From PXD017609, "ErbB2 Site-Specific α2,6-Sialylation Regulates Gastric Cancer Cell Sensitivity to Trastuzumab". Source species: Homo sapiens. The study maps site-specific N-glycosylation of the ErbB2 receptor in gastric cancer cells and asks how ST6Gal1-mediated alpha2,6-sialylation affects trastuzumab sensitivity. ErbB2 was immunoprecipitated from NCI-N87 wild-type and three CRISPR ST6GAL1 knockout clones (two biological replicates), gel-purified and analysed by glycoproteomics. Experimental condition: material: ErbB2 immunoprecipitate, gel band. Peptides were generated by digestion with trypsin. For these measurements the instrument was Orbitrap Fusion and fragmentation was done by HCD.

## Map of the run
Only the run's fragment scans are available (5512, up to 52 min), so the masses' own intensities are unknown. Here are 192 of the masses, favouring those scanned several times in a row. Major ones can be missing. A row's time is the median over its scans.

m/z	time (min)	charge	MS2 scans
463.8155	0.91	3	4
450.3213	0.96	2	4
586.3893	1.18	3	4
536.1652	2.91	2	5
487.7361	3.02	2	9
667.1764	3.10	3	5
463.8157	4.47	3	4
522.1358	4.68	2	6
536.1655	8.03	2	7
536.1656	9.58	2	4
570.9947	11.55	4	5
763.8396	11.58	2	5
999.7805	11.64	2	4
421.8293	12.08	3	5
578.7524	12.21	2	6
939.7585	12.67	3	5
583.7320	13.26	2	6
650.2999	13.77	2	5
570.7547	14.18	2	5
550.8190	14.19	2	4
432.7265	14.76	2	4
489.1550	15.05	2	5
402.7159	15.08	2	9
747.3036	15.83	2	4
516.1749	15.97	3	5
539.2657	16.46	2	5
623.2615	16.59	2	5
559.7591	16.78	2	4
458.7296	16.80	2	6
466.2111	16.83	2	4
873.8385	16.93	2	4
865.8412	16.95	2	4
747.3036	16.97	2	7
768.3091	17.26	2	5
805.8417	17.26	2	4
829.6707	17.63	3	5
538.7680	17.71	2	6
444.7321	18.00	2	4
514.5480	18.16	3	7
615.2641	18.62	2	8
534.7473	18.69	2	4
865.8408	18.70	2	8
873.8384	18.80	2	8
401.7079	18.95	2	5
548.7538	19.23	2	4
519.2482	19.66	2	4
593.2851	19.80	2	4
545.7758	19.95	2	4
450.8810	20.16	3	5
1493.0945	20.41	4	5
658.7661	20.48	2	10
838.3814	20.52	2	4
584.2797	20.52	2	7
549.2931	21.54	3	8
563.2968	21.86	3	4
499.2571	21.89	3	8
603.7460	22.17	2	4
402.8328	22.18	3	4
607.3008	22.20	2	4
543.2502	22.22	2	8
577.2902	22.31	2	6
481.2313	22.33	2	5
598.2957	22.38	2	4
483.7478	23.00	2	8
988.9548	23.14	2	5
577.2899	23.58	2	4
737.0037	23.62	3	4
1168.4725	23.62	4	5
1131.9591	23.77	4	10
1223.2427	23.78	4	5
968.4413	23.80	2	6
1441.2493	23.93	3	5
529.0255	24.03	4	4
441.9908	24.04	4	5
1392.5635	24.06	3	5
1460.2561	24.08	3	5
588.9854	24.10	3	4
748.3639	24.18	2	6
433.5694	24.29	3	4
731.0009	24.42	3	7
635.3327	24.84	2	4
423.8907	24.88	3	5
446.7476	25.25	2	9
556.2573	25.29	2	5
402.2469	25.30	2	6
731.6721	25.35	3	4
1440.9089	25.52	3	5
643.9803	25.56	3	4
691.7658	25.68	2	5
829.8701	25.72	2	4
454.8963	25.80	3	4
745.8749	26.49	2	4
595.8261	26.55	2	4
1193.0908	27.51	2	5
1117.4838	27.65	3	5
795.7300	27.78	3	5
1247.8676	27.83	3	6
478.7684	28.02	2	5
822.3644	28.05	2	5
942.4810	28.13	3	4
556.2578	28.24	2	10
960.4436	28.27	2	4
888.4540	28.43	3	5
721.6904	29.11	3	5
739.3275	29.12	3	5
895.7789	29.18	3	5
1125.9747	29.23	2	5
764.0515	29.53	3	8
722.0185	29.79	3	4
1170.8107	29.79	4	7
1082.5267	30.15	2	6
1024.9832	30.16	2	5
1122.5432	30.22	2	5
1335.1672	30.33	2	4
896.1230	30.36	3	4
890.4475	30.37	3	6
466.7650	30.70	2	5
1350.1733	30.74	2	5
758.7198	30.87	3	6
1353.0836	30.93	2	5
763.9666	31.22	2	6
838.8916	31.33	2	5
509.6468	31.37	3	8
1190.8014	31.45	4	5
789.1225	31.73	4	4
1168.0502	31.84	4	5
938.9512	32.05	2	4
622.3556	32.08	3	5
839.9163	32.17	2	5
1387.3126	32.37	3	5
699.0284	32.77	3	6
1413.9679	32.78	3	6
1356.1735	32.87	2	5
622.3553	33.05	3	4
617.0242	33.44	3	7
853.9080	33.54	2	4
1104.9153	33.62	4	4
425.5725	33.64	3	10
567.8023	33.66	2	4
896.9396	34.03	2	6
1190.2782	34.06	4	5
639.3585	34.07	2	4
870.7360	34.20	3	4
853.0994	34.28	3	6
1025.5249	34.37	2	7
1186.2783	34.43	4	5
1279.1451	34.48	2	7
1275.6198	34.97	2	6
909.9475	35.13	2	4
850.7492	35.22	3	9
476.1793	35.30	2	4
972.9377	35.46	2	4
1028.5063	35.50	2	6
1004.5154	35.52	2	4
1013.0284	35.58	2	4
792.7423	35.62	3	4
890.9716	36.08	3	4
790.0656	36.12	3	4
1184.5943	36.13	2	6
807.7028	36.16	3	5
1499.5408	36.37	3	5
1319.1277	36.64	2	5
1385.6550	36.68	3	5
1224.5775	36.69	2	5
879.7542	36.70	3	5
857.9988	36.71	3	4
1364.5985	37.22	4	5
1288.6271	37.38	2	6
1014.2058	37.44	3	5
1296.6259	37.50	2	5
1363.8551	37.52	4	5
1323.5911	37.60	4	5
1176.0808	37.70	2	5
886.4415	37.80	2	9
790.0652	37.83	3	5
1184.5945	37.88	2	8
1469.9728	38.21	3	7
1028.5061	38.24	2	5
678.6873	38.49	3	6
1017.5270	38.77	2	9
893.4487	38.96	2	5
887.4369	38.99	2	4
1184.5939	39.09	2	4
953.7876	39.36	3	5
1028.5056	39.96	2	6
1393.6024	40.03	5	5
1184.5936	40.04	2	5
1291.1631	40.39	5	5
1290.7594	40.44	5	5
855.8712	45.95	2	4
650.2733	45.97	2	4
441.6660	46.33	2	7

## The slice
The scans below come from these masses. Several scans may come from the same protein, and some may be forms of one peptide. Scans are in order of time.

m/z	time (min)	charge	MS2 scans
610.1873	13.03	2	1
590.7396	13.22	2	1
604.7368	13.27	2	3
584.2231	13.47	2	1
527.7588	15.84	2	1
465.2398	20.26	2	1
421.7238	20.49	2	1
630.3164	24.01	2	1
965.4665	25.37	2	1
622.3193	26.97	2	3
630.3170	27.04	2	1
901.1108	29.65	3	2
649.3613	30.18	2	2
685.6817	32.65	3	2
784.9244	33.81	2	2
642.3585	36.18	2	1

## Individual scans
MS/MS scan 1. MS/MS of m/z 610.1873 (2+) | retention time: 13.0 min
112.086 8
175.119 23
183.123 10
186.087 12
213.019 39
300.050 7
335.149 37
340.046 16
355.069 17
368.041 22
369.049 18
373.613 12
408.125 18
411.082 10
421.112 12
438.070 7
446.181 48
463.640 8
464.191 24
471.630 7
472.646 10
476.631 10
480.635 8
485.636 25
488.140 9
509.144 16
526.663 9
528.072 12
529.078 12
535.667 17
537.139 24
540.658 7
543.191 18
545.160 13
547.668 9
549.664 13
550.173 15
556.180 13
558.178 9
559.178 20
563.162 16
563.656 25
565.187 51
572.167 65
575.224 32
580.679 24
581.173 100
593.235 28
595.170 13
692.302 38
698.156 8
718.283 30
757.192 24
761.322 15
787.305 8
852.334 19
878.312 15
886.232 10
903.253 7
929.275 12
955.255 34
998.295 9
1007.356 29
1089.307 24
Top candidate: GQEC(+57.02)VEEC(+57.02)R and an iron(III) ion in place of three protons (+52.911 Da), position not fixed by the fragments
Estimated confidence: strong, 90%
Protein: Receptor tyrosine-protein kinase erbB-2 (ERBB2, P04626)
Annotated peaks:
* 175.119 = y_1+
* 335.149 = y_2+
* 464.191 = y_3+
* 593.235 = y_4+
* 692.302 = y_5+
* 852.334 = y_6+
* 186.087 = b_2+
* 368.041 = b_3+
* 528.072 = b_4+
* 446.181 = y_3-H2O+
* 575.224 = y_4-H2O+
* 340.046 = a_3+
* 112.086 = imm. R-NH3

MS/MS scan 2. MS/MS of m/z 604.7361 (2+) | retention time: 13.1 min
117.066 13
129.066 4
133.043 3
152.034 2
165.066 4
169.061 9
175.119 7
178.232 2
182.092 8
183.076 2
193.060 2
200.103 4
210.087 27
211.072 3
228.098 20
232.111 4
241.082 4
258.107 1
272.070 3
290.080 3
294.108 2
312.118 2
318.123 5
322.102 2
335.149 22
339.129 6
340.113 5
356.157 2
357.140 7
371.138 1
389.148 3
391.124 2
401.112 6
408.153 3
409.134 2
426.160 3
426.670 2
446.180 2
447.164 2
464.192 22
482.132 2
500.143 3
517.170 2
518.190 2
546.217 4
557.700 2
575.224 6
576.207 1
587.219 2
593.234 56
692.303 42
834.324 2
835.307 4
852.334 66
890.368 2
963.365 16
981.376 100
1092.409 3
Against scan 1, the neutral mass is about 10.90 Da lighter. The peaks in common include scan 1's y_1+, y_2+, y_3+, y_4+, y_5+ and y_6+. Moved by the same mass: scan 1's b_3+ to 357.140, b_4+ to 517.170.
Top candidate: (+42.01)-GQEC(+57.02)VEEC(+57.02)R
Estimated confidence: strong, 85%
Protein: Receptor tyrosine-protein kinase erbB-2 (ERBB2, P04626)
Annotated peaks:
* 175.119 = y_1+
* 335.149 = y_2+
* 464.192 = y_3+
* 593.234 = y_4+
* 692.303 = y_5+
* 852.334 = y_6+
* 426.670 = y_6++
* 981.376 = y_7+
* 228.098 = b_2+
* 357.140 = b_3+
* 517.170 = b_4+
* 318.123 = y_2-NH3+
* 446.180 = y_3-H2O+
* 447.164 = y_3-NH3+
* 575.224 = y_4-H2O+
* 576.207 = y_4-NH3+
* 834.324 = y_6-H2O+
* 835.307 = y_6-NH3+
* 963.365 = y_7-H2O+
* 1092.409 = y_8-NH3+
* 546.217 = y_8-H2O++
* 210.087 = b_2-H2O+
* 211.072 = b_2-NH3+
* 339.129 = b_3-H2O+
* 340.113 = b_3-NH3+
* 500.143 = b_4-NH3+
* 200.103 = a_2+
* 258.107 = internal-QE
* 272.070 = internal-EC(+57.02)-H2O
* 290.080 = internal-EC(+57.02)
* 371.138 = internal-EC(+57.02)V-H2O
* 389.148 = internal-EC(+57.02)V
* 518.190 = internal-EC(+57.02)VE
* 133.043 = imm. C(cam)

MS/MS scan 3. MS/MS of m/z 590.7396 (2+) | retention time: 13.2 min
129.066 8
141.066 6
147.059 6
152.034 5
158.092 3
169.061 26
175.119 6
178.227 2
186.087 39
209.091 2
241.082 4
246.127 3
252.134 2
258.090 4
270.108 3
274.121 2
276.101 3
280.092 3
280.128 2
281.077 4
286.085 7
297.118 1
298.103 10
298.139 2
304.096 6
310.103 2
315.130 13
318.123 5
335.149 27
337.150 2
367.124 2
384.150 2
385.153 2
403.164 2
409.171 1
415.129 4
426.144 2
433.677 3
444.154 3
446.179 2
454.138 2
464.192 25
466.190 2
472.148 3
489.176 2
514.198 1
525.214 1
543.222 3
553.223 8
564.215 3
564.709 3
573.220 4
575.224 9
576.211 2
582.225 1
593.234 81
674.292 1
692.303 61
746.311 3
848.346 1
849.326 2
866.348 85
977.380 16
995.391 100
Relative to scan 2, the neutral mass is about 27.99 Da lighter. The peaks in common include that scan's y_1+, y_2+, y_3+, y_4+ and y_5+. Moved by the same mass: scan 2's b_4+ to 489.176.
Top candidate: GQEC(+71.04)VEEC(+57.02)R
Estimated confidence: strong, 90%
Protein: Receptor tyrosine-protein kinase erbB-2 (ERBB2, P04626)
Annotated peaks:
* 175.119 = y_1+
* 335.149 = y_2+
* 464.192 = y_3+
* 593.234 = y_4+
* 297.118 = y_4++
* 692.303 = y_5+
* 866.348 = y_6+
* 433.677 = y_6++
* 995.391 = y_7+
* 186.087 = b_2+
* 315.130 = b_3+
* 489.176 = b_4+
* 318.123 = y_2-NH3+
* 446.179 = y_3-H2O+
* 575.224 = y_4-H2O+
* 576.211 = y_4-NH3+
* 674.292 = y_5-H2O+
* 848.346 = y_6-H2O+
* 849.326 = y_6-NH3+
* 977.380 = y_7-H2O+
* 553.223 = y_8-H2O++
* 169.061 = b_2-NH3+
* 298.103 = b_3-NH3+
* 472.148 = b_4-NH3+
* 158.092 = a_2+
* 582.225 = precursor-NH3++
* 246.127 = internal-C(+71.04)V-CO
* 274.121 = internal-C(+71.04)V
* 276.101 = internal-EC(+71.04)-CO
* 286.085 = internal-EC(+71.04)-H2O
* 304.096 = internal-EC(+71.04)
* 385.153 = internal-EC(+71.04)V-H2O
* 403.164 = internal-EC(+71.04)V

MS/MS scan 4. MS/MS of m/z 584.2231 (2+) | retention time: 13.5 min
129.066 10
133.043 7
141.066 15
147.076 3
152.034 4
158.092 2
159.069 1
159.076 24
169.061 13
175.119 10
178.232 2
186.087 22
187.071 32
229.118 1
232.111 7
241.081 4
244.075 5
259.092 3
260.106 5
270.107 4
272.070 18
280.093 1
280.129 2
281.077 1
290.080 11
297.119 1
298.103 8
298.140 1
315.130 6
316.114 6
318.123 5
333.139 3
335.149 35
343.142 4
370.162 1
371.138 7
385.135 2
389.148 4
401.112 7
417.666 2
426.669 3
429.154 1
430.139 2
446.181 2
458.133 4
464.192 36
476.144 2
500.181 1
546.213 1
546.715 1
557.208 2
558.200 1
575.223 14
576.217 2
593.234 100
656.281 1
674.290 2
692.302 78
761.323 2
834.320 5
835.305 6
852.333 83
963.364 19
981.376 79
Relative to scan 3, this peptide measures about 13.03 Da lighter. The peaks in common include that scan's y_1+, y_2+, y_3+, y_4+, y_4++ and y_5+. Moved by the same mass: scan 3's b_4+ to 476.144.
Top candidate: GQ(+0.98)EC(+57.02)VEEC(+57.02)R
Estimated confidence: strong, 95%
Protein: Receptor tyrosine-protein kinase erbB-2 (ERBB2, P04626)
Annotated peaks:
* 175.119 = y_1+
* 335.149 = y_2+
* 464.192 = y_3+
* 593.234 = y_4+
* 297.119 = y_4++
* 692.302 = y_5+
* 852.333 = y_6+
* 426.669 = y_6++
* 981.376 = y_7+
* 187.071 = b_2+
* 316.114 = b_3+
* 476.144 = b_4+
* 158.092 = y_1-NH3+
* 318.123 = y_2-NH3+
* 446.181 = y_3-H2O+
* 575.223 = y_4-H2O+
* 674.290 = y_5-H2O+
* 834.320 = y_6-H2O+
* 835.305 = y_6-NH3+
* 417.666 = y_6-H2O++
* 963.364 = y_7-H2O+
* 169.061 = b_2-H2O+
* 298.103 = b_3-H2O+
* 458.133 = b_4-H2O+
* 557.208 = b_5-H2O+
* 159.076 = a_2+
* 229.118 = internal-VE
* 232.111 = internal-C(+57.02)V-CO
* 241.081 = internal-Q(+0.98)E-H2O
* 259.092 = internal-Q(+0.98)E
* 260.106 = internal-C(+57.02)V
* 272.070 = internal-EC(+57.02)-H2O
* 290.080 = internal-EC(+57.02)
* 371.138 = internal-EC(+57.02)V-H2O
* 389.148 = internal-EC(+57.02)V
* 133.043 = imm. C(cam)

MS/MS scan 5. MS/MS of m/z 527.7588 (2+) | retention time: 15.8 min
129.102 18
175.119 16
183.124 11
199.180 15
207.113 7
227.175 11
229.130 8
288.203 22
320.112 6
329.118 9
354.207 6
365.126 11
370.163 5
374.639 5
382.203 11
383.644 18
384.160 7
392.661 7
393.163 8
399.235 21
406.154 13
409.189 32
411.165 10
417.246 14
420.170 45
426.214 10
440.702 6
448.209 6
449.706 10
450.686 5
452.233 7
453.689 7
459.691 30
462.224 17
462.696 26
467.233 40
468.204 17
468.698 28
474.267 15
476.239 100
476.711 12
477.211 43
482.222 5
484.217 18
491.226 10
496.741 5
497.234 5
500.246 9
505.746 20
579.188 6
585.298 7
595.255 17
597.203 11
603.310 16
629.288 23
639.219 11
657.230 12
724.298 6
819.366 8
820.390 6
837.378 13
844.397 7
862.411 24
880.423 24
Top candidate: ILKETELR + an iron(III) ion in place of three protons (+52.911 Da) (site open)
Estimated confidence: very weak, 25%
Protein: Receptor tyrosine-protein kinase erbB-2 (ERBB2, P04626), if the peptide is right
Annotated peaks:
* 175.119 = y_1+
* 288.203 = y_2+
* 417.246 = y_3+
* 227.175 = b_2+
* 384.160 = b_6++
* 440.702 = b_7++
* 399.235 = y_3-H2O+
* 199.180 = a_2+

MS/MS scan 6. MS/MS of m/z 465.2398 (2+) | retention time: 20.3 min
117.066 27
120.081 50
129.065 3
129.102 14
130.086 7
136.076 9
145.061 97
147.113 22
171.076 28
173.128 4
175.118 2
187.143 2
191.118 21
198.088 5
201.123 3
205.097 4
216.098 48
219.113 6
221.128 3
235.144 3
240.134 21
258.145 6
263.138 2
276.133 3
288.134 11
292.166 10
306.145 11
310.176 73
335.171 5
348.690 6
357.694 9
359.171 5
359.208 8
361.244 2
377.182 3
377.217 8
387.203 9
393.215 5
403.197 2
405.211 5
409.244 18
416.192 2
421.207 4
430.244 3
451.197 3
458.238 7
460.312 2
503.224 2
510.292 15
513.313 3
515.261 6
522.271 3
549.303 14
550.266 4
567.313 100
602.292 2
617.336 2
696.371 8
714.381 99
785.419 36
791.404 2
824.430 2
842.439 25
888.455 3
Top candidate: SGAFGTVYK
Estimated confidence: very strong, 99%
Protein: Receptor tyrosine-protein kinase erbB-2 (ERBB2, P04626) (or a close relative)
Annotated peaks:
* 147.113 = y_1+
* 310.176 = y_2+
* 409.244 = y_3+
* 510.292 = y_4+
* 567.313 = y_5+
* 714.381 = y_6+
* 357.694 = y_6++
* 785.419 = y_7+
* 393.215 = y_7++
* 842.439 = y_8+
* 145.061 = b_2+
* 216.098 = b_3+
* 129.102 = y_1-H2O+
* 130.086 = y_1-NH3+
* 292.166 = y_2-H2O+
* 549.303 = y_5-H2O+
* 696.371 = y_6-H2O+
* 348.690 = y_6-H2O++
* 824.430 = y_8-H2O+
* 198.088 = b_3-H2O+
* 503.224 = b_6-H2O+
* 602.292 = b_7-H2O+
* 117.066 = a_2+
* 129.065 = internal-GA
* 173.128 = internal-TV-CO
* 191.118 = internal-AF-CO
* 201.123 = internal-TV
* 205.097 = internal-FG
* 219.113 = internal-AF
* 235.144 = internal-VY-CO
* 240.134 = internal-GTV-H2O
* 258.145 = internal-GTV
* 263.138 = internal-VY
* 276.133 = internal-GAF
* 288.134 = internal-FGT-H2O
* 306.145 = internal-FGT
* 377.182 = internal-AFGT
* 405.211 = internal-FGTV
* 421.207 = internal-GTVY
* 120.081 = imm. F
* 136.076 = imm. Y

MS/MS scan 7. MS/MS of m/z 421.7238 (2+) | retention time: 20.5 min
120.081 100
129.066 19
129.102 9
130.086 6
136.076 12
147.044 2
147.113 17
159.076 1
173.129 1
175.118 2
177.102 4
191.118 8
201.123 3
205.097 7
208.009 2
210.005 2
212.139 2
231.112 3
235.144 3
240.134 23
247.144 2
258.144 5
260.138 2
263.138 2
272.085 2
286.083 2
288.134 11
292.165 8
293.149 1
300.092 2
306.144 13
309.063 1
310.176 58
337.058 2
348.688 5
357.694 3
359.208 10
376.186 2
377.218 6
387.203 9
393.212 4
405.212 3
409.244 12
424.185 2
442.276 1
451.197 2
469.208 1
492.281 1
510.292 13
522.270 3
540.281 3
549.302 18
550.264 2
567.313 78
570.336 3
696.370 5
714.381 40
Compared with scan 6, the neutral mass is about 87.03 Da lighter. Shared peaks include that scan's y_1+, y_2+, y_3+, y_4+, y_5+, y_6+, y_6++ and y_7++. Shifted by that mass: scan 6's b_3+ to 129.066 (b_2+ here).
Top candidate: GAFGTVYK
Estimated confidence: very strong, 99%
Protein: Receptor tyrosine-protein kinase erbB-2 (ERBB2, P04626) (or a close relative)
Annotated peaks:
* 147.113 = y_1+
* 310.176 = y_2+
* 409.244 = y_3+
* 510.292 = y_4+
* 567.313 = y_5+
* 714.381 = y_6+
* 357.694 = y_6++
* 393.212 = y_7++
* 129.066 = b_2+
* 129.102 = y_1-H2O+
* 130.086 = y_1-NH3+
* 292.165 = y_2-H2O+
* 293.149 = y_2-NH3+
* 492.281 = y_4-H2O+
* 549.302 = y_5-H2O+
* 696.370 = y_6-H2O+
* 348.688 = y_6-H2O++
* 159.076 = internal-GT
* 173.129 = internal-TV-CO
* 177.102 = internal-FG-CO
* 201.123 = internal-TV
* 205.097 = internal-FG
* 235.144 = internal-VY-CO
* 240.134 = internal-GTV-H2O
* 258.144 = internal-GTV
* 263.138 = internal-VY
* 288.134 = internal-FGT-H2O
* 306.144 = internal-FGT
* 405.212 = internal-FGTV
* 120.081 = imm. F
* 136.076 = imm. Y

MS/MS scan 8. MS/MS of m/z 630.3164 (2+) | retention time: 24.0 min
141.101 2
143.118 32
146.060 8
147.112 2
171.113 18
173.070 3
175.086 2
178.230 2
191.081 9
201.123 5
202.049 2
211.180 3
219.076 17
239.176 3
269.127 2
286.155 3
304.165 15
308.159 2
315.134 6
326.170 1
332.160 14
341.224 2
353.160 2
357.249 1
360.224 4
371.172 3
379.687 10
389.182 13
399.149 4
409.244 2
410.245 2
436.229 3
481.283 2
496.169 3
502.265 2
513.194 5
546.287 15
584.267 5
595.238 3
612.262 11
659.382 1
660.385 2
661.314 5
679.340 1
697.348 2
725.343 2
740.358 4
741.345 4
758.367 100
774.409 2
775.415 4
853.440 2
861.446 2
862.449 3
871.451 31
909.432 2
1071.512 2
Top candidate: GIW(+31.99)IPDGENVK
Estimated confidence: strong, 90%
Protein: Receptor tyrosine-protein kinase erbB-2 (ERBB2, P04626)
Annotated peaks:
* 147.112 = y_1+
* 360.224 = y_3+
* 546.287 = y_5+
* 661.314 = y_6+
* 758.367 = y_7+
* 379.687 = y_7++
* 871.451 = y_8+
* 436.229 = y_8++
* 171.113 = b_2+
* 389.182 = b_3+
* 502.265 = b_4+
* 740.358 = y_7-H2O+
* 741.345 = y_7-NH3+
* 853.440 = y_8-H2O+
* 1071.512 = y_9-H2O+
* 371.172 = b_3-H2O+
* 143.118 = a_2+
* 304.165 = internal-IW(+31.99)-CO
* 326.170 = internal-IPD
* 332.160 = internal-IW(+31.99)
* 399.149 = internal-PDGE
* 513.194 = internal-PDGEN
* 612.262 = internal-PDGENV

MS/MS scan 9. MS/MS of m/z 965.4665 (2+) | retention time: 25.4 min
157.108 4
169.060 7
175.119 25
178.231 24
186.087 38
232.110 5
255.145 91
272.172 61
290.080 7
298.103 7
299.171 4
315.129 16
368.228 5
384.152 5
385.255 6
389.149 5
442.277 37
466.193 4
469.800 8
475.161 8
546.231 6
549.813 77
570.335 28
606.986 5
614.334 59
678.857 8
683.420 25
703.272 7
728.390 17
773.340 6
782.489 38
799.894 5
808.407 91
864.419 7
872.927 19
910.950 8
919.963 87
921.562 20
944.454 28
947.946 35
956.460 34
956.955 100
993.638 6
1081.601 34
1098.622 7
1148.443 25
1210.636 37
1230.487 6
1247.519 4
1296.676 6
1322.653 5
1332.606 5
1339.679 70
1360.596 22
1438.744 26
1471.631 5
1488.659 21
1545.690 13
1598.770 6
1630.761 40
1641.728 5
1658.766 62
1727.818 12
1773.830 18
Relative to scan 3, this peptide measures about 749.45 Da heavier. The peaks in common include scan 3's b_2+, b_3+ and y_1+. Shifted by that mass, divided by the ion's charge: scan 3's y_6++ to 808.407 (y_13++ here).
Top candidate: GQEC(+57.02)VEEC(+57.02)RVLQGLPR
Estimated confidence: very strong, 99%
Protein: Receptor tyrosine-protein kinase erbB-2 (ERBB2, P04626)
Annotated peaks:
* 175.119 = y_1+
* 272.172 = y_2+
* 385.255 = y_3+
* 442.277 = y_4+
* 570.335 = y_5+
* 683.420 = y_6+
* 782.489 = y_7+
* 469.800 = y_8++
* 1098.622 = y_9+
* 549.813 = y_9++
* 614.334 = y_10++
* 678.857 = y_11++
* 728.390 = y_12++
* 808.407 = y_13++
* 872.927 = y_14++
* 186.087 = b_2+
* 315.129 = b_3+
* 475.161 = b_4+
* 703.272 = b_6+
* 1148.443 = b_9+
* 1247.519 = b_10+
* 1360.596 = b_11+
* 1488.659 = b_12+
* 1545.690 = b_13+
* 773.340 = b_13++
* 1658.766 = b_14+
* 157.108 = y_1-H2O+
* 255.145 = y_2-NH3+
* 368.228 = y_3-NH3+
* 921.562 = y_8-NH3+
* 1081.601 = y_9-NH3+
* 1210.636 = y_10-NH3+
* 1339.679 = y_11-NH3+
* 1438.744 = y_12-NH3+
* 1598.770 = y_13-NH3+
* 799.894 = y_13-NH3++
* 1727.818 = y_14-NH3+
* 864.419 = y_14-NH3++
* 169.060 = b_2-NH3+
* 298.103 = b_3-NH3+
* 1230.487 = b_10-NH3+
* 1471.631 = b_12-NH3+
* 1641.728 = b_14-NH3+
* 1332.606 = a_11+
* 1630.761 = a_14+
* 956.460 = precursor-H2O++
* 956.955 = precursor-NH3++
* 290.080 = internal-EC(+57.02)
* 299.171 = internal-LQG
* 389.149 = internal-EC(+57.02)V

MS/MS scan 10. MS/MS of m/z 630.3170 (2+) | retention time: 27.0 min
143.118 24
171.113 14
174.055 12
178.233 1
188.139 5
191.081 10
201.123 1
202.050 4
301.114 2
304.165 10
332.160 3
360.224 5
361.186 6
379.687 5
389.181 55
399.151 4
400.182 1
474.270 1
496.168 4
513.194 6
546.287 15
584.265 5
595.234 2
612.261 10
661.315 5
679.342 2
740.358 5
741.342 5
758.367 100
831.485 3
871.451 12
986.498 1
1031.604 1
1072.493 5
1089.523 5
Same precursor as scan 8, but 3 min later. Shared peaks include that scan's b_2+, b_3+, y_3+, y_5+, y_6+, y_7+, y_7++ and y_8+.
Top candidate: GIW(+31.99)IPDGENVK
Estimated confidence: strong, 90%
Protein: Receptor tyrosine-protein kinase erbB-2 (ERBB2, P04626)
Annotated peaks:
* 360.224 = y_3+
* 546.287 = y_5+
* 661.315 = y_6+
* 758.367 = y_7+
* 379.687 = y_7++
* 871.451 = y_8+
* 1089.523 = y_9+
* 171.113 = b_2+
* 389.181 = b_3+
* 740.358 = y_7-H2O+
* 741.342 = y_7-NH3+
* 1072.493 = y_9-NH3+
* 143.118 = a_2+
* 361.186 = a_3+
* 301.114 = internal-GEN
* 304.165 = internal-IW(+31.99)-CO
* 332.160 = internal-IW(+31.99)
* 399.151 = internal-PDGE
* 400.182 = internal-GENV
* 513.194 = internal-PDGEN
* 612.261 = internal-PDGENV

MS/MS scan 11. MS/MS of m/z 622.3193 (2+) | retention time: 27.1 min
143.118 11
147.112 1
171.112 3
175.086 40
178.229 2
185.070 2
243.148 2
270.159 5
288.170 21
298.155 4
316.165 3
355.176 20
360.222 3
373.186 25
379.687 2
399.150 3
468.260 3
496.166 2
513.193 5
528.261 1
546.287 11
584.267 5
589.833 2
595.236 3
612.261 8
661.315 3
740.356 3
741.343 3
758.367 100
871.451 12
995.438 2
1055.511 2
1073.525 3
Against scan 8, this peptide measures about 15.99 Da lighter. Shared peaks include that scan's b_2+, y_1+, y_3+, y_5+, y_6+, y_7+, y_7++ and y_8+. Shifted by that mass: scan 8's b_3+ to 373.186.
Top candidate: GIW(+15.99)IPDGENVK
Estimated confidence: strong, 90%
Protein: Receptor tyrosine-protein kinase erbB-2 (ERBB2, P04626)
Annotated peaks:
* 147.112 = y_1+
* 360.222 = y_3+
* 546.287 = y_5+
* 661.315 = y_6+
* 758.367 = y_7+
* 379.687 = y_7++
* 871.451 = y_8+
* 1073.525 = y_9+
* 171.112 = b_2+
* 373.186 = b_3+
* 740.356 = y_7-H2O+
* 741.343 = y_7-NH3+
* 1055.511 = y_9-H2O+
* 528.261 = y_9-H2O++
* 355.176 = b_3-H2O+
* 468.260 = b_4-H2O+
* 143.118 = a_2+
* 288.170 = internal-IW(+15.99)-CO
* 316.165 = internal-IW(+15.99)
* 399.150 = internal-PDGE
* 513.193 = internal-PDGEN
* 612.261 = internal-PDGENV

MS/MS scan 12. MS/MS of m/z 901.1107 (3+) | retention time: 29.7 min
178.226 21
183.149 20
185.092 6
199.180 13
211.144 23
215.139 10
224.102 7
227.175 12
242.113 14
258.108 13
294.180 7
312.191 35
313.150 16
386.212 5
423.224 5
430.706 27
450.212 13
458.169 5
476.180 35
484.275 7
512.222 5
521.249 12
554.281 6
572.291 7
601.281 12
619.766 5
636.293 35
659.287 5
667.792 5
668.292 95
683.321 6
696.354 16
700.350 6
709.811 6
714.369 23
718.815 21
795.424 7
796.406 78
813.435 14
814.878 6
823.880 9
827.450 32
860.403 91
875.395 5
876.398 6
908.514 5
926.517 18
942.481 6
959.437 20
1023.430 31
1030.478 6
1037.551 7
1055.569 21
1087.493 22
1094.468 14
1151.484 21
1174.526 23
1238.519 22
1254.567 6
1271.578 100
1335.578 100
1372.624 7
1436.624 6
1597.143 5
Top candidate: LLQETELVEPLTPSGAM(+31.99)PNQAQM(+15.99)R
Estimated confidence: strong, 90%
Protein: Receptor tyrosine-protein kinase erbB-2 (ERBB2, P04626)
Annotated peaks:
* 450.212 = y_3+
* 521.249 = y_4+
* 860.403 = y_7+
* 430.706 = y_7++
* 1023.430 = y_8+
* 512.222 = y_8++
* 1094.468 = y_9+
* 1151.484 = y_10+
* 1238.519 = y_11+
* 619.766 = y_11++
* 1335.578 = y_12+
* 668.292 = y_12++
* 1436.624 = y_13+
* 718.815 = y_13++
* 823.880 = y_15++
* 227.175 = b_2+
* 484.275 = b_4+
* 714.369 = b_6+
* 827.450 = b_7+
* 926.517 = b_8+
* 1055.569 = b_9+
* 386.212 = y_3-CH4SO+
* 796.406 = y_7-CH4SO+
* 959.437 = y_8-CH4SO+
* 1030.478 = y_9-CH4SO+
* 1087.493 = y_10-CH4SO+
* 1174.526 = y_11-CH4SO+
* 1271.578 = y_12-CH4SO+
* 636.293 = y_12-CH4SO++
* 659.287 = y_12-H2O++
* 1372.624 = y_13-CH4SO+
* 709.811 = y_13-H2O++
* 814.878 = y_15-H2O++
* 696.354 = b_6-H2O+
* 908.514 = b_8-H2O+
* 1037.551 = b_9-H2O+
* 199.180 = a_2+
* 183.149 = internal-PL-CO
* 185.092 = internal-PS
* 211.144 = internal-PL
* 215.139 = internal-LT
* 224.102 = internal-PSG-H2O
* 242.113 = internal-PSG
* 258.108 = internal-QE
* 294.180 = internal-PLT-H2O
* 312.191 = internal-PLT
* 313.150 = internal-PSGA
* 476.180 = internal-PSGAM(+31.99)

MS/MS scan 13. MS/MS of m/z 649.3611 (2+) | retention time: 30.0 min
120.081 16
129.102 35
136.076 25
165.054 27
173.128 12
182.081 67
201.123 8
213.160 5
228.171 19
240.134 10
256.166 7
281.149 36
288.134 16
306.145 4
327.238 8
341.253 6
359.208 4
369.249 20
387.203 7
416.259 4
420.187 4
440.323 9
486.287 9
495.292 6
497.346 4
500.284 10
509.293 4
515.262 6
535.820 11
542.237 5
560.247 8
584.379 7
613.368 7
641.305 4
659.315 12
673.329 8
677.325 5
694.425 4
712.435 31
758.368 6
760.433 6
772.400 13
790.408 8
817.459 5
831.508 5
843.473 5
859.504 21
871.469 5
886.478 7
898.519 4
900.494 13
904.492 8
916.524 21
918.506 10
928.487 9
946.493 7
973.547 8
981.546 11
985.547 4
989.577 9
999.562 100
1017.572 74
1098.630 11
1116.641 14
Top candidate: VKVLGSGAFGTVY
Estimated confidence: very strong, 99%
Protein: Receptor tyrosine-protein kinase erbB-2 (ERBB2, P04626) (or a close relative)
Annotated peaks:
* 182.081 = y_1+
* 281.149 = y_2+
* 228.171 = b_2+
* 327.238 = b_3+
* 440.323 = b_4+
* 497.346 = b_5+
* 584.379 = b_6+
* 712.435 = b_8+
* 859.504 = b_9+
* 916.524 = b_10+
* 1017.572 = b_11+
* 509.293 = b_11++
* 1116.641 = b_12+
* 694.425 = b_8-H2O+
* 898.519 = b_10-H2O+
* 999.562 = b_11-H2O+
* 500.284 = b_11-H2O++
* 1098.630 = b_12-H2O+
* 831.508 = a_9+
* 989.577 = a_11+
* 173.128 = internal-TV-CO
* 201.123 = internal-TV
* 213.160 = internal-VL
* 288.134 = internal-FGT-H2O
* 306.145 = internal-FGT
* 341.253 = internal-KVL
* 120.081 = imm. F
* 136.076 = imm. Y

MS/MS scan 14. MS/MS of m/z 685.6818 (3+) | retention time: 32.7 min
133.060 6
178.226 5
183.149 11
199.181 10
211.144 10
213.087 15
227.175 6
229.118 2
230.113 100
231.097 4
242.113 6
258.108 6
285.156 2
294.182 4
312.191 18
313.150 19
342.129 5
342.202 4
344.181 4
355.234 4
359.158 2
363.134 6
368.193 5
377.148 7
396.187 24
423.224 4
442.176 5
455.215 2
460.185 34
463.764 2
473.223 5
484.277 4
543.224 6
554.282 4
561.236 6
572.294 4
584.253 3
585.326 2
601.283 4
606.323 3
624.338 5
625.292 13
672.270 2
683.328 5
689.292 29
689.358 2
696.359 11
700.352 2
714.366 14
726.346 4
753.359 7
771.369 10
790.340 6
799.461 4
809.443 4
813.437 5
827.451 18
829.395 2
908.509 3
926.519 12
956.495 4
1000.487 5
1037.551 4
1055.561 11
Compared with scan 12, the neutral mass is about 646.29 Da lighter. The peaks in common include scan 12's b_2+, b_4+, b_6+, b_7+, b_8+ and b_9+. Shifted by that mass: scan 12's y_8+ to 377.148 (y_3+ here), y_12+ to 689.292 (y_7+ here), y_13+ to 790.340 (y_8+ here).
Top candidate: LLQETELVEPLTPSGAM(+15.99)PN
Estimated confidence: very strong, 99%
Protein: Receptor tyrosine-protein kinase erbB-2 (ERBB2, P04626)
Annotated peaks:
* 133.060 = y_1+
* 230.113 = y_2+
* 377.148 = y_3+
* 689.292 = y_7+
* 790.340 = y_8+
* 227.175 = b_2+
* 355.234 = b_3+
* 484.277 = b_4+
* 585.326 = b_5+
* 714.366 = b_6+
* 827.451 = b_7+
* 926.519 = b_8+
* 1055.561 = b_9+
* 213.087 = y_2-NH3+
* 313.150 = y_3-CH4SO+
* 625.292 = y_7-CH4SO+
* 672.270 = y_7-NH3+
* 726.346 = y_8-CH4SO+
* 696.359 = b_6-H2O+
* 809.443 = b_7-H2O+
* 908.509 = b_8-H2O+
* 1037.551 = b_9-H2O+
* 199.181 = a_2+
* 799.461 = a_7+
* 183.149 = internal-PL-CO
* 211.144 = internal-PL
* 229.118 = internal-VE
* 231.097 = internal-ET
* 242.113 = internal-PSG
* 258.108 = internal-QE
* 294.182 = internal-PLT-H2O
* 312.191 = internal-PLT
* 342.202 = internal-ELV
* 344.181 = internal-TEL
* 359.158 = internal-QET
* 363.134 = internal-SGAM(+15.99)
* 460.185 = internal-PSGAM(+15.99)
* 473.223 = internal-ETEL

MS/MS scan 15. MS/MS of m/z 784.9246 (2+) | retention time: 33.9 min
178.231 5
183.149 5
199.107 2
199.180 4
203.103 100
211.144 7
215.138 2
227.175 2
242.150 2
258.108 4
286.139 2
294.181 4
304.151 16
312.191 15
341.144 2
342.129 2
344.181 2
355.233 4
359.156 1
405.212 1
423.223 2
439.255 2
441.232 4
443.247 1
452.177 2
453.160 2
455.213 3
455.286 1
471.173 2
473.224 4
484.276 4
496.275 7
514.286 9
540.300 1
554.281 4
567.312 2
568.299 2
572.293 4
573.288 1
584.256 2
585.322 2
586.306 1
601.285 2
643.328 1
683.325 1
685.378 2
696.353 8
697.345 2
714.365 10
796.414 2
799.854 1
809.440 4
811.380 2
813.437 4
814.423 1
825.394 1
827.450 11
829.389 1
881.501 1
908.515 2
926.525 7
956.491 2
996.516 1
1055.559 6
Compared with scan 14, the neutral mass is about 486.19 Da lighter. Recurring here: that scan's b_2+, b_3+, b_4+, b_5+, b_6+, b_7+, b_8+ and b_9+. Shifted by that mass: scan 14's y_7+ to 203.103 (y_2+ here), y_8+ to 304.151 (y_3+ here).
Top candidate: LLQETELVEPLTPS
Estimated confidence: very strong, 99%
Protein: Receptor tyrosine-protein kinase erbB-2 (ERBB2, P04626)
Annotated peaks:
* 203.103 = y_2+
* 304.151 = y_3+
* 514.286 = y_5+
* 643.328 = y_6+
* 227.175 = b_2+
* 355.233 = b_3+
* 484.276 = b_4+
* 585.322 = b_5+
* 714.365 = b_6+
* 827.450 = b_7+
* 926.525 = b_8+
* 1055.559 = b_9+
* 286.139 = y_3-H2O+
* 496.275 = y_5-H2O+
* 567.312 = b_5-H2O+
* 568.299 = b_5-NH3+
* 696.353 = b_6-H2O+
* 697.345 = b_6-NH3+
* 809.440 = b_7-H2O+
* 908.515 = b_8-H2O+
* 199.180 = a_2+
* 183.149 = internal-PL-CO
* 199.107 = internal-TP
* 211.144 = internal-PL
* 215.138 = internal-LT
* 242.150 = internal-LQ
* 258.108 = internal-QE
* 294.181 = internal-PLT-H2O
* 312.191 = internal-PLT
* 341.144 = internal-QET-H2O
* 344.181 = internal-TEL
* 359.156 = internal-QET
* 439.255 = internal-LVEP
* 441.232 = internal-EPLT
* 443.247 = internal-TELV
* 473.224 = internal-ETEL

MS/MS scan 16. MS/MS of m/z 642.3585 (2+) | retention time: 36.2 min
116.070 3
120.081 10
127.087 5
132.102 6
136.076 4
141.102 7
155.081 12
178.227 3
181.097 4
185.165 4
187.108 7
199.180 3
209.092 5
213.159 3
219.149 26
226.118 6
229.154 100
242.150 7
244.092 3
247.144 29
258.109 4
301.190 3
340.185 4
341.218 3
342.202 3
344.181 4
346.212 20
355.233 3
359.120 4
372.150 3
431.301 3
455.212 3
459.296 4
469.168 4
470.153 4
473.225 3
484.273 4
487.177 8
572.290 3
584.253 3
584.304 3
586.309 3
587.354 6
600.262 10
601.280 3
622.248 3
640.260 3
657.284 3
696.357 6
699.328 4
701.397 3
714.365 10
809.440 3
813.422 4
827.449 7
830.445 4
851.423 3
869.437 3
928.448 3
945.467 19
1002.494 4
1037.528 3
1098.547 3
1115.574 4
Against scan 15, the neutral mass is about 285.13 Da lighter. Recurring here: scan 15's b_3+, b_4+, b_6+ and b_7+. Moved by the same mass: that scan's y_5+ to 229.154 (y_2+ here).
Top candidate: LLQETELVEPL
Estimated confidence: very strong, 99%
Protein: Receptor tyrosine-protein kinase erbB-2 (ERBB2, P04626)
Annotated peaks:
* 132.102 = y_1+
* 229.154 = y_2+
* 355.233 = b_3+
* 484.273 = b_4+
* 714.365 = b_6+
* 827.449 = b_7+
* 340.185 = y_3-H2O+
* 696.357 = b_6-H2O+
* 809.440 = b_7-H2O+
* 199.180 = a_2+
* 342.202 = internal-ELV
* 344.181 = internal-TEL
* 473.225 = internal-ETEL

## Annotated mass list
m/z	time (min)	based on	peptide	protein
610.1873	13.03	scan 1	GQEC(+57.02)VEEC(+57.02)R with an iron(III) ion in place of three protons (+52.911 Da) (unlocalised)	ERBB2
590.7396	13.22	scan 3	GQEC(+71.04)VEEC(+57.02)R	ERBB2
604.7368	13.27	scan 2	(+42.01)-GQEC(+57.02)VEEC(+57.02)R	ERBB2
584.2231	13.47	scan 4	GQ(+0.98)EC(+57.02)VEEC(+57.02)R	ERBB2
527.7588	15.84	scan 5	ILKETELR with an iron(III) ion in place of three protons (+52.911 Da); the site is not settled (only a guess)	ERBB2, if the peptide is right
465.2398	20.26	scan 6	SGAFGTVYK	ERBB2 (or a close relative)
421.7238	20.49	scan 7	GAFGTVYK	ERBB2 (or a close relative)
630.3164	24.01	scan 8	GIW(+31.99)IPDGENVK	ERBB2
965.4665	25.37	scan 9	GQEC(+57.02)VEEC(+57.02)RVLQGLPR	ERBB2
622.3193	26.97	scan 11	GIW(+15.99)IPDGENVK	ERBB2
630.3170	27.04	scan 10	GIW(+31.99)IPDGENVK	ERBB2
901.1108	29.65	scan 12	LLQETELVEPLTPSGAM(+31.99)PNQAQM(+15.99)R	ERBB2
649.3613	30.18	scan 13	VKVLGSGAFGTVY	ERBB2 (or a close relative)
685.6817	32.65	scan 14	LLQETELVEPLTPSGAM(+15.99)PN	ERBB2
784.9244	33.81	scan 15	LLQETELVEPLTPS	ERBB2
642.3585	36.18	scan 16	LLQETELVEPL	ERBB2

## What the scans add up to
- Scans 1, 2, 3, 4, 6, 7, 8, 9, 10, 11, 12, 13, 14, 15 and 16: 10 peptides of Receptor tyrosine-protein kinase erbB-2 (ERBB2, P04626). These scans cover residues 537-552, 690-713 and 723-747 of its 1255 residues. 3 of the peptides could also come from a close relative. Scan 5 may belong here too.